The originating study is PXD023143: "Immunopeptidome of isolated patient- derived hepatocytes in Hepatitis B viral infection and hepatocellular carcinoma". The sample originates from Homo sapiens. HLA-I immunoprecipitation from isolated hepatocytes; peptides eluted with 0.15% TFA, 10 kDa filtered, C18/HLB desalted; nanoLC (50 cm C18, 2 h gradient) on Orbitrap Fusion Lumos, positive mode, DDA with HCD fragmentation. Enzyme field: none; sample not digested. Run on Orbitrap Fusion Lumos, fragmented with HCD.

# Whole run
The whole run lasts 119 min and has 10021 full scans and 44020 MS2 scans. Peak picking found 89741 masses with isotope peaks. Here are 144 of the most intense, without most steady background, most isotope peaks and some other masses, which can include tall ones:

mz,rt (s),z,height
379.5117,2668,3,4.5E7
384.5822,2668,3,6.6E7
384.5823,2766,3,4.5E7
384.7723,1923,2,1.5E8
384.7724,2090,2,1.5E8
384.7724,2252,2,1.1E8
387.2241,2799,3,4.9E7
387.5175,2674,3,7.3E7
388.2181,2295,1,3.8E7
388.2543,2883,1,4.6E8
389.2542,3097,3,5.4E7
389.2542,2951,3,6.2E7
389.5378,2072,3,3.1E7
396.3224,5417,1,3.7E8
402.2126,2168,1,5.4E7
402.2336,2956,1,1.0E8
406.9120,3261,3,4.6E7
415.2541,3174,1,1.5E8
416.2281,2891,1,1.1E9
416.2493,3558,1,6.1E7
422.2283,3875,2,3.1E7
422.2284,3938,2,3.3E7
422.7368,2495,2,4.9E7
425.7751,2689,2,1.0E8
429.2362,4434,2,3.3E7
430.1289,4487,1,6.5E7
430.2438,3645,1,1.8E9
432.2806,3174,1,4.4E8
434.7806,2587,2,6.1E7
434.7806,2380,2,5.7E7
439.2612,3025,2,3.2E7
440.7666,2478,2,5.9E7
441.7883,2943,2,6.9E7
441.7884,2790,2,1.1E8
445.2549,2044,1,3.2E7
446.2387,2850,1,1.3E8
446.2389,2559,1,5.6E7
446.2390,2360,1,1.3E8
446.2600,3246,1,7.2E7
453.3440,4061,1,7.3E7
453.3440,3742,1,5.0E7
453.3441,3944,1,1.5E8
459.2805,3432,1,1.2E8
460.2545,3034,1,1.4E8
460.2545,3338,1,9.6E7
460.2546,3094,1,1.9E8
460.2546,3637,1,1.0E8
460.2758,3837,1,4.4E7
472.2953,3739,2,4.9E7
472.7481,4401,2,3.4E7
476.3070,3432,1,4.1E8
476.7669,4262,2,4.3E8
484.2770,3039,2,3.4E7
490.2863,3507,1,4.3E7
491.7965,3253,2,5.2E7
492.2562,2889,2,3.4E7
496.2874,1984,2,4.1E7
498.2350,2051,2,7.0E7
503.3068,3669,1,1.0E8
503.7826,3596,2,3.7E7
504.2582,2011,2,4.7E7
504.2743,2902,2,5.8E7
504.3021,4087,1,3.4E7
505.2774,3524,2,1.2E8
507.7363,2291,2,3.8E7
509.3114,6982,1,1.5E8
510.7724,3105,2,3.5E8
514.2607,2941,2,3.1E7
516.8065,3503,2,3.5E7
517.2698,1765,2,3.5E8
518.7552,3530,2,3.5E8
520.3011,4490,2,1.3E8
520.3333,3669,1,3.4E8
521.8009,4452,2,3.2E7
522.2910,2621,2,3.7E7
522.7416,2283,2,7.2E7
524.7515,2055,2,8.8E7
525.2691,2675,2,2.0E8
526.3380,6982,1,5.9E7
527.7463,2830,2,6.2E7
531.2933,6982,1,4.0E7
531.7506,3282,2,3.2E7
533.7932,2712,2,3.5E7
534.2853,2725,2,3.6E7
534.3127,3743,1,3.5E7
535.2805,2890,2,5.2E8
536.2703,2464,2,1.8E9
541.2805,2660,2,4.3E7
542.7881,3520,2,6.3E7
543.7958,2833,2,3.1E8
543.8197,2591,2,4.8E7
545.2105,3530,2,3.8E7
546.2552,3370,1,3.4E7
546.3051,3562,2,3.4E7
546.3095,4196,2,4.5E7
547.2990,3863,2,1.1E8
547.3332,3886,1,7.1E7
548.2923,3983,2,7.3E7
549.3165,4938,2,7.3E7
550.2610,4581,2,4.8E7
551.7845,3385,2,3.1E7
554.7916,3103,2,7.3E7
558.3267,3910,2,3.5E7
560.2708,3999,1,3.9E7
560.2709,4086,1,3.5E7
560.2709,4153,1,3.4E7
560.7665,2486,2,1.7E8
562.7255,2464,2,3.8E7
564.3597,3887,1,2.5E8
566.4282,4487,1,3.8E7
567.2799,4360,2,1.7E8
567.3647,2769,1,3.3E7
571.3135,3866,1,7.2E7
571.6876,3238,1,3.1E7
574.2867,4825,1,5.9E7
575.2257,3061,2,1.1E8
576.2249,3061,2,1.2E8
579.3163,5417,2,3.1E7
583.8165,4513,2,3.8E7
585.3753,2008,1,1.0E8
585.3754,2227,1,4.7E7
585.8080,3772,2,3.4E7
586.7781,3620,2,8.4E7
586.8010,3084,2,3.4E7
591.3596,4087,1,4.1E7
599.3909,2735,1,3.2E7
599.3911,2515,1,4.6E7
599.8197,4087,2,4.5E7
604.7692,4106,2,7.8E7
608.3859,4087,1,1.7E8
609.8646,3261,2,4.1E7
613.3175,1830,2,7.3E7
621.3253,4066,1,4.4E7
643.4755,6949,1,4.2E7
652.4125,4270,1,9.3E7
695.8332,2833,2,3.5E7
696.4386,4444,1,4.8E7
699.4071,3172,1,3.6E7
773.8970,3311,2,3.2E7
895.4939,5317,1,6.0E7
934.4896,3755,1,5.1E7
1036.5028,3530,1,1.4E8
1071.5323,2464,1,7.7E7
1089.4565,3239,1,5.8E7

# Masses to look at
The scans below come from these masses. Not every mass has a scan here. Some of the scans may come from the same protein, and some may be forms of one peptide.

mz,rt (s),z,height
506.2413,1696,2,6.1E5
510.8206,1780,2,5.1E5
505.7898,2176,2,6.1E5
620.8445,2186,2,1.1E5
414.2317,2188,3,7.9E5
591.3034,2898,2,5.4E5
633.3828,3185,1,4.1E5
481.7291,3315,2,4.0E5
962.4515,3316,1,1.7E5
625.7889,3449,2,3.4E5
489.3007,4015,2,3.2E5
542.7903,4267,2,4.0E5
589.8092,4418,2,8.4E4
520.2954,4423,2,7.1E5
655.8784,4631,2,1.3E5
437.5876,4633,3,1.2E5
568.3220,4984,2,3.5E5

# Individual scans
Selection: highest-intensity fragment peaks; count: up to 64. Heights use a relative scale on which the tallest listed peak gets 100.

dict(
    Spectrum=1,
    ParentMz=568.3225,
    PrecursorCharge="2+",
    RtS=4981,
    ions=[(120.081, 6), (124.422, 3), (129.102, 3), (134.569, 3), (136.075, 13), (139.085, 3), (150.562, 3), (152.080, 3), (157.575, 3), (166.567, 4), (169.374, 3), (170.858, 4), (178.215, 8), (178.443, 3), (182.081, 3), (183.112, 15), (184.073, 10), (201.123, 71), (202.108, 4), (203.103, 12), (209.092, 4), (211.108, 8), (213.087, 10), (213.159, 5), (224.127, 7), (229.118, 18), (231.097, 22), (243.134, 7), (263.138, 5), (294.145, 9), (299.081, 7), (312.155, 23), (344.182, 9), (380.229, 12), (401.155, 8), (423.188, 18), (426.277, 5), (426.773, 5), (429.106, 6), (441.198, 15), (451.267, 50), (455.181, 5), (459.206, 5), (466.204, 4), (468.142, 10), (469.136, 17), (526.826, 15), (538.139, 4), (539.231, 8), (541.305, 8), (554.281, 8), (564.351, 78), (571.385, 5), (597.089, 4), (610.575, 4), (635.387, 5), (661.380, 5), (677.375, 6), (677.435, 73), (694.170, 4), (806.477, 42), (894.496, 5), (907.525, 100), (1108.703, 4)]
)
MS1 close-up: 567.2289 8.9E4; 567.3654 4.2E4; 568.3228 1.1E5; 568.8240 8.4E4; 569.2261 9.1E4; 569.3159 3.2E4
Top hit: SLEEILRLY, probability 95%
Source protein: Protein spire homolog 1 (SPIRE1, Q08AE8)
Annotation: {"136.075": "immonium Y", "182.081": "y1", "183.112": "b2-H2O", "201.123": "b2", "243.134": "internal LE", "312.155": "b3-H2O", "441.198": "b4-H2O", "451.267": "y3", "459.206": "b4", "554.281": "b5-H2O", "564.351": "y4", "677.435": "y5", "806.477": "y6"}

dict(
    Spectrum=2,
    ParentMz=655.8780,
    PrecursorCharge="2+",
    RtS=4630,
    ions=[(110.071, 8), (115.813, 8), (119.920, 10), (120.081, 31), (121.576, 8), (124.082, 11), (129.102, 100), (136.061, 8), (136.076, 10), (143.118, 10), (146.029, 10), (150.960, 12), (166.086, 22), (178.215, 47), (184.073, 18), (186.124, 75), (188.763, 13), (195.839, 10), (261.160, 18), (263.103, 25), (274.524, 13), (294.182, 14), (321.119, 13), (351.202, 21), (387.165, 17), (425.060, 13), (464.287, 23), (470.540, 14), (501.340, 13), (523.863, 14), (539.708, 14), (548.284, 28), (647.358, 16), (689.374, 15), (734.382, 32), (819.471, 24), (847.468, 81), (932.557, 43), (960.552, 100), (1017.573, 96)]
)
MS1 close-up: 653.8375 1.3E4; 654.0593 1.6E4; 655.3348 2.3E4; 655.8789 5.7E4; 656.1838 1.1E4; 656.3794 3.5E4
Top hit: RYLDVSILGKF, probability 99%
Source protein: N(6)-adenosine-methyltransferase catalytic subunit METTL3 (METTL3, Q86U44)
Annotation: {"120.081": "immonium F", "136.076": "immonium Y", "166.086": "y1", "186.124": "internal GK", "294.182": "y2", "351.202": "y3", "464.287": "y4", "548.284": "b4", "647.358": "b5", "734.382": "b6", "819.471": "a7", "847.468": "b7", "932.557": "a8", "960.552": "b8", "1017.573": "b9"}

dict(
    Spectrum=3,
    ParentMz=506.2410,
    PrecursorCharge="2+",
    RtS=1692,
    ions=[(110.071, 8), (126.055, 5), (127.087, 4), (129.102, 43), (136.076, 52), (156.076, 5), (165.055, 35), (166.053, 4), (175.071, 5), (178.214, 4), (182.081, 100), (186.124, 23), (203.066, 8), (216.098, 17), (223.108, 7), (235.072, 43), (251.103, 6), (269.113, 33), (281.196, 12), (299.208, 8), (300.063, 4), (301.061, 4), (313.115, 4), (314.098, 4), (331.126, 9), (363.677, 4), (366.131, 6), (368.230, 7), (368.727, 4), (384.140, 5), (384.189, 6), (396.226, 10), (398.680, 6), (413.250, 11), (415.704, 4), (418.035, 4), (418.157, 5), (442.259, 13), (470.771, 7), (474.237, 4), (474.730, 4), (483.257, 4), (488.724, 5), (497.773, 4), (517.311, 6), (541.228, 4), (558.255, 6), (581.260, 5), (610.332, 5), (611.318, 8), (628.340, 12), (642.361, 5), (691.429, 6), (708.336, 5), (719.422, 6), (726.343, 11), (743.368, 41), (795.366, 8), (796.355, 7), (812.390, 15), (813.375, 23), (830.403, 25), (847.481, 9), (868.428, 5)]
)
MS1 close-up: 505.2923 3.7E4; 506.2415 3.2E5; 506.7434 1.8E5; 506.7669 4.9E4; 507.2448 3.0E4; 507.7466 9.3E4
Top hit: GKLNSQDSY, probability 99%
Source protein: BCAS3 microtubule associated cell migration factor (BCAS3, Q9H6U6)
Annotation: {"136.076": "immonium Y", "175.071": "internal DS-CO", "182.081": "y1", "186.124": "b2", "203.066": "internal DS", "216.098": "internal SQ", "251.103": "y2-H2O", "269.113": "y2", "281.196": "b3-H2O", "299.208": "b3", "313.115": "internal SQD-H2O", "331.126": "internal SQD", "363.677": "b7-NH3^2", "366.131": "y3-H2O", "384.140": "y3", "396.226": "b4-NH3", "413.250": "b4", "415.704": "b8^2", "418.157": "internal SQDS", "483.257": "b5-NH3", "610.332": "b6-H2O", "611.318": "b6-NH3", "628.340": "b6", "726.343": "b7-NH3", "743.368": "b7", "812.390": "b8-H2O", "813.375": "b8-NH3", "830.403": "b8"}

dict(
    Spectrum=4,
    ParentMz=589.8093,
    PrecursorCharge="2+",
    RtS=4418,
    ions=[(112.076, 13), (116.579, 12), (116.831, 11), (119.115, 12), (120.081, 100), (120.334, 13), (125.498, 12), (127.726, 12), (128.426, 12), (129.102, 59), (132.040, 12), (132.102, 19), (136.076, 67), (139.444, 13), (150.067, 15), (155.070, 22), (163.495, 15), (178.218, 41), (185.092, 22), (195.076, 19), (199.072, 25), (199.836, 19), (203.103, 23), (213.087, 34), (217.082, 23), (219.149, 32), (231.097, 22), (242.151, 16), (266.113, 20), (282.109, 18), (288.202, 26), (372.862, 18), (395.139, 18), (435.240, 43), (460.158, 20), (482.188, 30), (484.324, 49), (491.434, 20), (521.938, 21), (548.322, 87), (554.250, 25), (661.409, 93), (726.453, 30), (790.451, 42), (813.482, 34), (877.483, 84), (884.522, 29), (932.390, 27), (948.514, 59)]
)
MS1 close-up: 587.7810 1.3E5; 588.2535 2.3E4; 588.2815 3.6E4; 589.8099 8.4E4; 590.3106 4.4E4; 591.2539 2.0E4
Top hit: ETASELLM[Oxidation]RL, probability 99%
Source protein: Spectrin beta chain, non-erythrocytic 1 (SPTBN1, Q01082)
Annotation: {"132.102": "y1", "203.103": "a2", "213.087": "b2-H2O", "231.097": "b2", "288.202": "y2", "435.240": "y3", "484.324": "y4-CH4SO", "548.322": "y4", "661.409": "y5", "726.453": "y6-CH4SO", "790.451": "y6", "813.482": "y7-CH4SO", "877.483": "y7", "884.522": "y8-CH4SO", "948.514": "y8"}

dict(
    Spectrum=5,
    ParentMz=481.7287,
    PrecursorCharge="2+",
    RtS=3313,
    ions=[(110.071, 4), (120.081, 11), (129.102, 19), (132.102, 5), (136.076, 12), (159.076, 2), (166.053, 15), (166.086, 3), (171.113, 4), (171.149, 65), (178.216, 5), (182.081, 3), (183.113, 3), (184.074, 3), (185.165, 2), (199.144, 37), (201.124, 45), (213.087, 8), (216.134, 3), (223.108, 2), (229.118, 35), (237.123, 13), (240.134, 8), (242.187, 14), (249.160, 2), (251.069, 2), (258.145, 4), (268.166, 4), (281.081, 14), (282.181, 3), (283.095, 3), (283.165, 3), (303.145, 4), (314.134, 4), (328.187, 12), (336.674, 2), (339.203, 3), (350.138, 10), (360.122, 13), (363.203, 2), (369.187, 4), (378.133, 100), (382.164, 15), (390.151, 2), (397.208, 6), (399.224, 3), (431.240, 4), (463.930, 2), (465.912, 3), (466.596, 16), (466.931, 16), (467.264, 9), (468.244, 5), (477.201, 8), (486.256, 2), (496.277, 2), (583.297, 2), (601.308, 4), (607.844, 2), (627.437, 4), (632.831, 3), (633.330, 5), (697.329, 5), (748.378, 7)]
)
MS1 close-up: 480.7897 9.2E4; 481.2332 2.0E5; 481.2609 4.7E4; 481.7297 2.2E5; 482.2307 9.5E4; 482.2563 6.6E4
Top hit: DLVASVPDM[Oxidation], probability 99%
Source protein: Dr1-associated corepressor (DRAP1, Q14919)
Annotation: {"166.053": "y1", "201.124": "a2", "229.118": "b2", "240.134": "internal VAS-H2O", "258.145": "internal VAS", "281.081": "y2", "314.134": "y3-CH4SO", "328.187": "b3", "360.122": "y3-H2O", "378.133": "y3", "399.224": "b4", "468.244": "b5-H2O", "477.201": "y4", "486.256": "b5"}

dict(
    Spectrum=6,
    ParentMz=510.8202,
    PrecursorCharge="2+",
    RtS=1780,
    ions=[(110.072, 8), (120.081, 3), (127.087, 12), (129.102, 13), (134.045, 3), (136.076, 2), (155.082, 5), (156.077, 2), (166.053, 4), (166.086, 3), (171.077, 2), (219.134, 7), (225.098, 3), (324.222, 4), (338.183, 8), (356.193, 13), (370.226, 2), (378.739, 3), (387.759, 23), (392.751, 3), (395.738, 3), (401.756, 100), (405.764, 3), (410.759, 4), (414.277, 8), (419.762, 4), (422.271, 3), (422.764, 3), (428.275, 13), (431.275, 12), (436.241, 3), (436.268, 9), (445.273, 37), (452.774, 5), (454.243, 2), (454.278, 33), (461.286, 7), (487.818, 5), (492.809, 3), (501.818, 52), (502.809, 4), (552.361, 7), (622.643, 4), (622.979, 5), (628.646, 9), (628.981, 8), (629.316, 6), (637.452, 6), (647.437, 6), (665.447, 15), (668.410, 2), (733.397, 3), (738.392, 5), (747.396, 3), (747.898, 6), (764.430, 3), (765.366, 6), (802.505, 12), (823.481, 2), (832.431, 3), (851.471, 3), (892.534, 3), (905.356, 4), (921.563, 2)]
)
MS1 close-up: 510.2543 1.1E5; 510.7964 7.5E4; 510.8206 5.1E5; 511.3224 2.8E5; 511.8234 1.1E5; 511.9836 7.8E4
Top hit: VPRAKIHSL, probability 99%
Source protein: Cytochrome c oxidase subunit 8A, mitochondrial (COX8A, P10176)
Annotation: {"110.072": "immonium H", "219.134": "y2", "225.098": "internal HS", "324.222": "b6-H2O^2", "338.183": "y3-H2O", "356.193": "y3", "392.751": "b7-H2O^2", "401.756": "b7^2", "436.268": "b8-H2O^2", "445.273": "b8^2", "452.774": "y8-NH3^2", "461.286": "y8^2", "501.818": "parent-H2O^2", "552.361": "b5", "637.452": "a6", "647.437": "b6-H2O", "665.447": "b6", "668.410": "y6", "802.505": "b7", "921.563": "y8"}

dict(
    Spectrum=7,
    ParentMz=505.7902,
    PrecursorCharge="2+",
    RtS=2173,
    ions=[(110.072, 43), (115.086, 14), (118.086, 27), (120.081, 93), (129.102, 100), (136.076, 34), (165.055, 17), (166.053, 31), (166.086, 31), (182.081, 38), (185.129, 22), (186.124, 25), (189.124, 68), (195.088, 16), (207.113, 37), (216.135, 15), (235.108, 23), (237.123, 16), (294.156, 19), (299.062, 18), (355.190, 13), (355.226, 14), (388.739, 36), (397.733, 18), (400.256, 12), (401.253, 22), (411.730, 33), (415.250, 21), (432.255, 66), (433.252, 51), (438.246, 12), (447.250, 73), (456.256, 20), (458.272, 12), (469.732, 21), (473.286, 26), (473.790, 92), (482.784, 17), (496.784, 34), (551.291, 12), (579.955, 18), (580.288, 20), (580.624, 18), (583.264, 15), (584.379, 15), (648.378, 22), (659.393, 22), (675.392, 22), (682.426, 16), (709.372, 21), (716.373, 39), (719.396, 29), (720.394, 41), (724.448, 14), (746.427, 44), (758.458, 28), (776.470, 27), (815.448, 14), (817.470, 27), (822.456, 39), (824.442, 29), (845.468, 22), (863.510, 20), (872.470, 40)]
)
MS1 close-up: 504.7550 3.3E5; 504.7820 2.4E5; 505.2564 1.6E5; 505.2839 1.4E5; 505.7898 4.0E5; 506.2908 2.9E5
Top hit: FSKM[Oxidation]KALAV, probability 99%
Source protein: Spectrin beta chain, non-erythrocytic 1 (SPTBN1, Q01082) (or a close relative)
Annotation: {"118.086": "y1", "120.081": "immonium F", "189.124": "y2", "207.113": "a2", "235.108": "b2", "355.190": "b6^2", "388.739": "y7^2", "400.256": "y8-CH4SO^2", "411.730": "b7^2", "432.255": "y8^2", "438.246": "b8-H2O^2", "447.250": "b8^2", "473.790": "parent-CH4SO^2", "496.784": "parent-H2O^2", "584.379": "y6-CH4SO", "648.378": "y6", "709.372": "b6", "758.458": "b7-CH4SO", "776.470": "y7", "822.456": "b7", "863.510": "y8"}

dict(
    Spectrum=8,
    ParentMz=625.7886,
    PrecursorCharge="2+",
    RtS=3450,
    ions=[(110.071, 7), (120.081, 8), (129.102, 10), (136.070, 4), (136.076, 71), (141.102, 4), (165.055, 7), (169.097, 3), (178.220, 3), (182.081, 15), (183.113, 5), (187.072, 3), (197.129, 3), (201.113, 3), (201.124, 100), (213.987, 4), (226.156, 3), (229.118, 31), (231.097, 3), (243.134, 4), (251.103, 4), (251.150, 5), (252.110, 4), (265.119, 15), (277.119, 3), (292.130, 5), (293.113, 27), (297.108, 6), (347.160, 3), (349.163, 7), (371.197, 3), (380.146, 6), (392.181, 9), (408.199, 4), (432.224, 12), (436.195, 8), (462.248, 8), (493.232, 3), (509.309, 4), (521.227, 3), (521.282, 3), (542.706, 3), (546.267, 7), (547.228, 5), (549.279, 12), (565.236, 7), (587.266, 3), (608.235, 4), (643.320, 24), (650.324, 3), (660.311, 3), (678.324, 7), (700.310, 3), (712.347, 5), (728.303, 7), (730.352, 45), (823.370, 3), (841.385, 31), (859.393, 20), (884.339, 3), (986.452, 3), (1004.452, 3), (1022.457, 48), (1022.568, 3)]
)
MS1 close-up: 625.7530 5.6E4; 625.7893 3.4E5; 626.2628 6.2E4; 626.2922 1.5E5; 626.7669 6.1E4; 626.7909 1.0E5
Top hit: DIYESPNHLY, probability 99%
Source protein: Calcium/calmodulin-dependent protein kinase type 1D (CAMK1D, Q8IU85)
Annotation: {"110.071": "immonium H", "136.076": "immonium Y", "182.081": "y1", "201.124": "a2", "229.118": "b2", "251.150": "internal HL", "252.110": "internal NH", "265.119": "internal YE-CO", "293.113": "internal YE", "349.163": "internal PNH", "380.146": "internal YES", "392.181": "b3", "432.224": "y3", "436.195": "internal SPNH", "462.248": "internal PNHL", "493.232": "a4", "521.227": "b4", "546.267": "y4", "643.320": "y5", "712.347": "y6-H2O", "730.352": "y6", "841.385": "y7-H2O", "859.393": "y7", "1004.452": "y8-H2O", "1022.457": "y8"}

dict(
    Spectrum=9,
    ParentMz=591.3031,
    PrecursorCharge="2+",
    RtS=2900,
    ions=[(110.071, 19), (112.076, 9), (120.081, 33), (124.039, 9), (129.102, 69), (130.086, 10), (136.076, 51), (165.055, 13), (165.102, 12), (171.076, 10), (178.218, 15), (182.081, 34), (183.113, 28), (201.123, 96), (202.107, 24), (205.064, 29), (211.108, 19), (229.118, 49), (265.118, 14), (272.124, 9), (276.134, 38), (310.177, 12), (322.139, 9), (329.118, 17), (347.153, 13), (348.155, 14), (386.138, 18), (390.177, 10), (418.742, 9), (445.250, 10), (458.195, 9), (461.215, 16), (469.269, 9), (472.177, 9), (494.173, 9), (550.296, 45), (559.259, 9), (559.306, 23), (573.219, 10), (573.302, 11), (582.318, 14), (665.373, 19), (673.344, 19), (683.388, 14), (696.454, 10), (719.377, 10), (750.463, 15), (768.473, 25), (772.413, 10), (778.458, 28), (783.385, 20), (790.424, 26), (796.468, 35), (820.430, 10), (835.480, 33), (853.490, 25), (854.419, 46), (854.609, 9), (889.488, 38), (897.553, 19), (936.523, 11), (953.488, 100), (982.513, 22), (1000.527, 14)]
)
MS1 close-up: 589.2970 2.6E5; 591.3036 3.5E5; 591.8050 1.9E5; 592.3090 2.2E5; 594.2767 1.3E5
Top hit: EVVARQLGM[Oxidation]Y, probability 99%
Source protein: Excitatory amino acid transporter 2 (SLC1A2, P43004)
Annotation: {"136.076": "immonium Y", "182.081": "y1", "201.123": "a2", "205.064": "internal GM[Oxidation]", "211.108": "b2-H2O", "229.118": "b2", "265.118": "y2-CH4SO", "310.177": "b3-H2O", "322.139": "y3-CH4SO", "329.118": "y2", "386.138": "y3", "559.306": "parent-CH4SO^2", "665.373": "b6-H2O", "683.388": "b6", "768.473": "a7", "778.458": "b7-H2O", "783.385": "y6", "790.424": "y7-CH4SO", "796.468": "b7", "835.480": "b8-H2O", "853.490": "b8", "854.419": "y7", "889.488": "y8-CH4SO", "936.523": "b9-CH4SO", "953.488": "y8", "982.513": "b9-H2O", "1000.527": "b9"}

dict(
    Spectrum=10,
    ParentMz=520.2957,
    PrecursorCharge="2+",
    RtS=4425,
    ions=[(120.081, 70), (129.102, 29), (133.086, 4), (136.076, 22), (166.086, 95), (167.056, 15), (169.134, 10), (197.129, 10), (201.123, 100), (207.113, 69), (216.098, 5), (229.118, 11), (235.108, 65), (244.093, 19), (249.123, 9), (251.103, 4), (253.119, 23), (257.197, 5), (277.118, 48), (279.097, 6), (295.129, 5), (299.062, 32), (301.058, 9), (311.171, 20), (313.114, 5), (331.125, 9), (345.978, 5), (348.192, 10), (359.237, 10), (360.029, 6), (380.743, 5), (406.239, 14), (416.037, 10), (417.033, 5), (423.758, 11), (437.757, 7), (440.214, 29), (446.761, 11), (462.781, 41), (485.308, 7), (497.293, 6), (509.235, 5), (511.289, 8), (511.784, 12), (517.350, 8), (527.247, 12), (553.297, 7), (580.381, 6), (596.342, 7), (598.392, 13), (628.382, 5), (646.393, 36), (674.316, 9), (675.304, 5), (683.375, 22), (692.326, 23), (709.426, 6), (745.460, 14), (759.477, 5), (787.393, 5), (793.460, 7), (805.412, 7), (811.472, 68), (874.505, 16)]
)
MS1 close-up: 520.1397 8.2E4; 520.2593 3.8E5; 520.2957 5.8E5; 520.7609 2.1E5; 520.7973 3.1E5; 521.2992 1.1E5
Top hit: DIKKIFEF, probability 99%
Source protein: Calcium/calmodulin-dependent protein kinase type 1D (CAMK1D, Q8IU85)
Annotation: {"120.081": "immonium F", "166.086": "y1", "201.123": "a2", "229.118": "b2", "257.197": "internal KK", "277.118": "y2-H2O", "295.129": "y2", "406.239": "y6^2", "437.757": "b7^2", "462.781": "y7^2", "485.308": "b4", "511.289": "parent-H2O^2", "511.784": "parent-NH3^2", "517.350": "internal KKIF", "580.381": "b5-H2O", "598.392": "b5", "683.375": "y5", "745.460": "b6", "793.460": "y6-H2O", "811.472": "y6", "874.505": "b7"}

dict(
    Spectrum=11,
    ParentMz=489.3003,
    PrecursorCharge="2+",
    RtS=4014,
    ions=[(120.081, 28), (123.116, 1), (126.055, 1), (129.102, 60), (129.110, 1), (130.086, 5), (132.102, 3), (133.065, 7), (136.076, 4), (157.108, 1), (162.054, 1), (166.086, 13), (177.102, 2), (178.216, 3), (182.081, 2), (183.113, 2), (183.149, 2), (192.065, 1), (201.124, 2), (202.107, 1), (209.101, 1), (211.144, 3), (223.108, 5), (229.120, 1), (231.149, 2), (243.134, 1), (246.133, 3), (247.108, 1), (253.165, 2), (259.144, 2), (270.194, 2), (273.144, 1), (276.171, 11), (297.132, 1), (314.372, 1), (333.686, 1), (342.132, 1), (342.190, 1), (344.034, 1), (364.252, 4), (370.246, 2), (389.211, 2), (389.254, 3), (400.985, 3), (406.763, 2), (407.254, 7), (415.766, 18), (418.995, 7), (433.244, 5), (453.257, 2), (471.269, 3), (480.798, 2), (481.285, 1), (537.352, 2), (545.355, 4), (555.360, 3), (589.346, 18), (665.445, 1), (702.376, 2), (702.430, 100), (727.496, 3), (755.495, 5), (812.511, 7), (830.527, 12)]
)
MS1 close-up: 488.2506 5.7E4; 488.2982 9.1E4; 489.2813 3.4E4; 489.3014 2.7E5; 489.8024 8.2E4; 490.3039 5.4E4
Top hit: FKIRPLGF, probability 99%
Source protein: Integrin beta-1 (ITGB1, P05556)
Annotation: {"120.081": "immonium F", "166.086": "y1", "183.149": "internal PL-CO", "211.144": "internal PL", "223.108": "y2", "259.144": "b2-NH3", "270.194": "internal IR", "276.171": "b2", "389.254": "b3", "406.763": "b7^2", "407.254": "y7-NH3^2", "415.766": "y7^2", "433.244": "y4", "545.355": "b4", "589.346": "y5", "702.430": "y6", "727.496": "a6", "755.495": "b6", "812.511": "b7", "830.527": "y7"}

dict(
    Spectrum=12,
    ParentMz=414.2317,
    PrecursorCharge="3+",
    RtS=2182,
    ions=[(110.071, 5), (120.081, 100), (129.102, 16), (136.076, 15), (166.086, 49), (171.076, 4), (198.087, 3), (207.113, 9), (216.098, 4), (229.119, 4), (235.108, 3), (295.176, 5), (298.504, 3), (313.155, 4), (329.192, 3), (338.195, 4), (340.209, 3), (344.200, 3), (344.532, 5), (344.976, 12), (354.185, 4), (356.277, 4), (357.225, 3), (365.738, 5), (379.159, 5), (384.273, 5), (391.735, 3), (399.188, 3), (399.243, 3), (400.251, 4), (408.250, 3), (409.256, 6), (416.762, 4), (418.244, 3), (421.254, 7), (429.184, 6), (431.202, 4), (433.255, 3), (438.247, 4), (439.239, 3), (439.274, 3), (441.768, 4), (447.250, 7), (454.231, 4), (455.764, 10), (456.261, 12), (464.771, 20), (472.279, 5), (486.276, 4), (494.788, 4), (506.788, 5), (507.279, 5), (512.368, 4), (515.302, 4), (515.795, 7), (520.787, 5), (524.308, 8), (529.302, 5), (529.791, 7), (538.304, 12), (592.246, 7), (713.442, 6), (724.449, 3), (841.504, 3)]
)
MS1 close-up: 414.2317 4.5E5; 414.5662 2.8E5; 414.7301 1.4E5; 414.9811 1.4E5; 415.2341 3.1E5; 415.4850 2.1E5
Top hit: RKVKNSQSFF, probability 99%
Source protein: Alpha-soluble NSF attachment protein (NAPA, P54920)
Annotation: {"120.081": "immonium F", "166.086": "y1", "198.087": "internal SQ-H2O", "207.113": "internal SF-CO", "216.098": "internal SQ", "235.108": "internal SF", "313.155": "y2", "356.277": "a3", "357.225": "b6^2", "384.273": "b3", "421.254": "b7^2", "455.764": "b8-H2O^2", "456.261": "b8-NH3^2", "464.771": "b8^2", "512.368": "b4", "529.302": "b9-H2O^2", "529.791": "b9-NH3^2", "538.304": "b9^2", "713.442": "b6", "841.504": "b7"}

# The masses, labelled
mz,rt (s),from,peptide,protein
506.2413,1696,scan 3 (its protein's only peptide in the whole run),GKLNSQDSY,BCAS3 (rests on one peptide)
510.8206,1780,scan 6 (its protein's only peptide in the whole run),VPRAKIHSL,COX8A (rests on one peptide)
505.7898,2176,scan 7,FSKM[Oxidation]KALAV,SPTBN1 (or a close relative)
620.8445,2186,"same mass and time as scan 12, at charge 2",RKVKNSQSFF,NAPA
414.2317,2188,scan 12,RKVKNSQSFF,NAPA
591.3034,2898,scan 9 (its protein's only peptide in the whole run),EVVARQLGM[Oxidation]Y,SLC1A2 (rests on one peptide)
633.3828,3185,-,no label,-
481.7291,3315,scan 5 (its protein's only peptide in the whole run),DLVASVPDM[Oxidation],DRAP1 (rests on one peptide)
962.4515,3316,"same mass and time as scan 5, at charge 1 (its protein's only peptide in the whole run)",DLVASVPDM[Oxidation],DRAP1 (rests on one peptide)
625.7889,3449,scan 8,DIYESPNHLY,CAMK1D
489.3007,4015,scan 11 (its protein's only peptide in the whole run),FKIRPLGF,ITGB1 (rests on one peptide)
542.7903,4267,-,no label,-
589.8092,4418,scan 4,ETASELLM[Oxidation]RL,SPTBN1
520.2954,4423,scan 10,DIKKIFEF,CAMK1D
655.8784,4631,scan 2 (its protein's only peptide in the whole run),RYLDVSILGKF,METTL3 (rests on one peptide)
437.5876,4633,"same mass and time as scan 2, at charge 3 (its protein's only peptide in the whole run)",RYLDVSILGKF,METTL3 (rests on one peptide)
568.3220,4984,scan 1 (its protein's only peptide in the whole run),SLEEILRLY,SPIRE1 (rests on one peptide)

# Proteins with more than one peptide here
- Scans 4 and 7: 2 peptides of Spectrin beta chain, non-erythrocytic 1 (SPTBN1, Q01082). These scans cover residues 277-285 and 1262-1271 of its 2364 residues. 1 of the peptides could also come from a close relative.
- Scans 8 and 10: 2 peptides of Calcium/calmodulin-dependent protein kinase type 1D (CAMK1D, Q8IU85). These scans cover residues 18-25 and 86-95 of its 385 residues.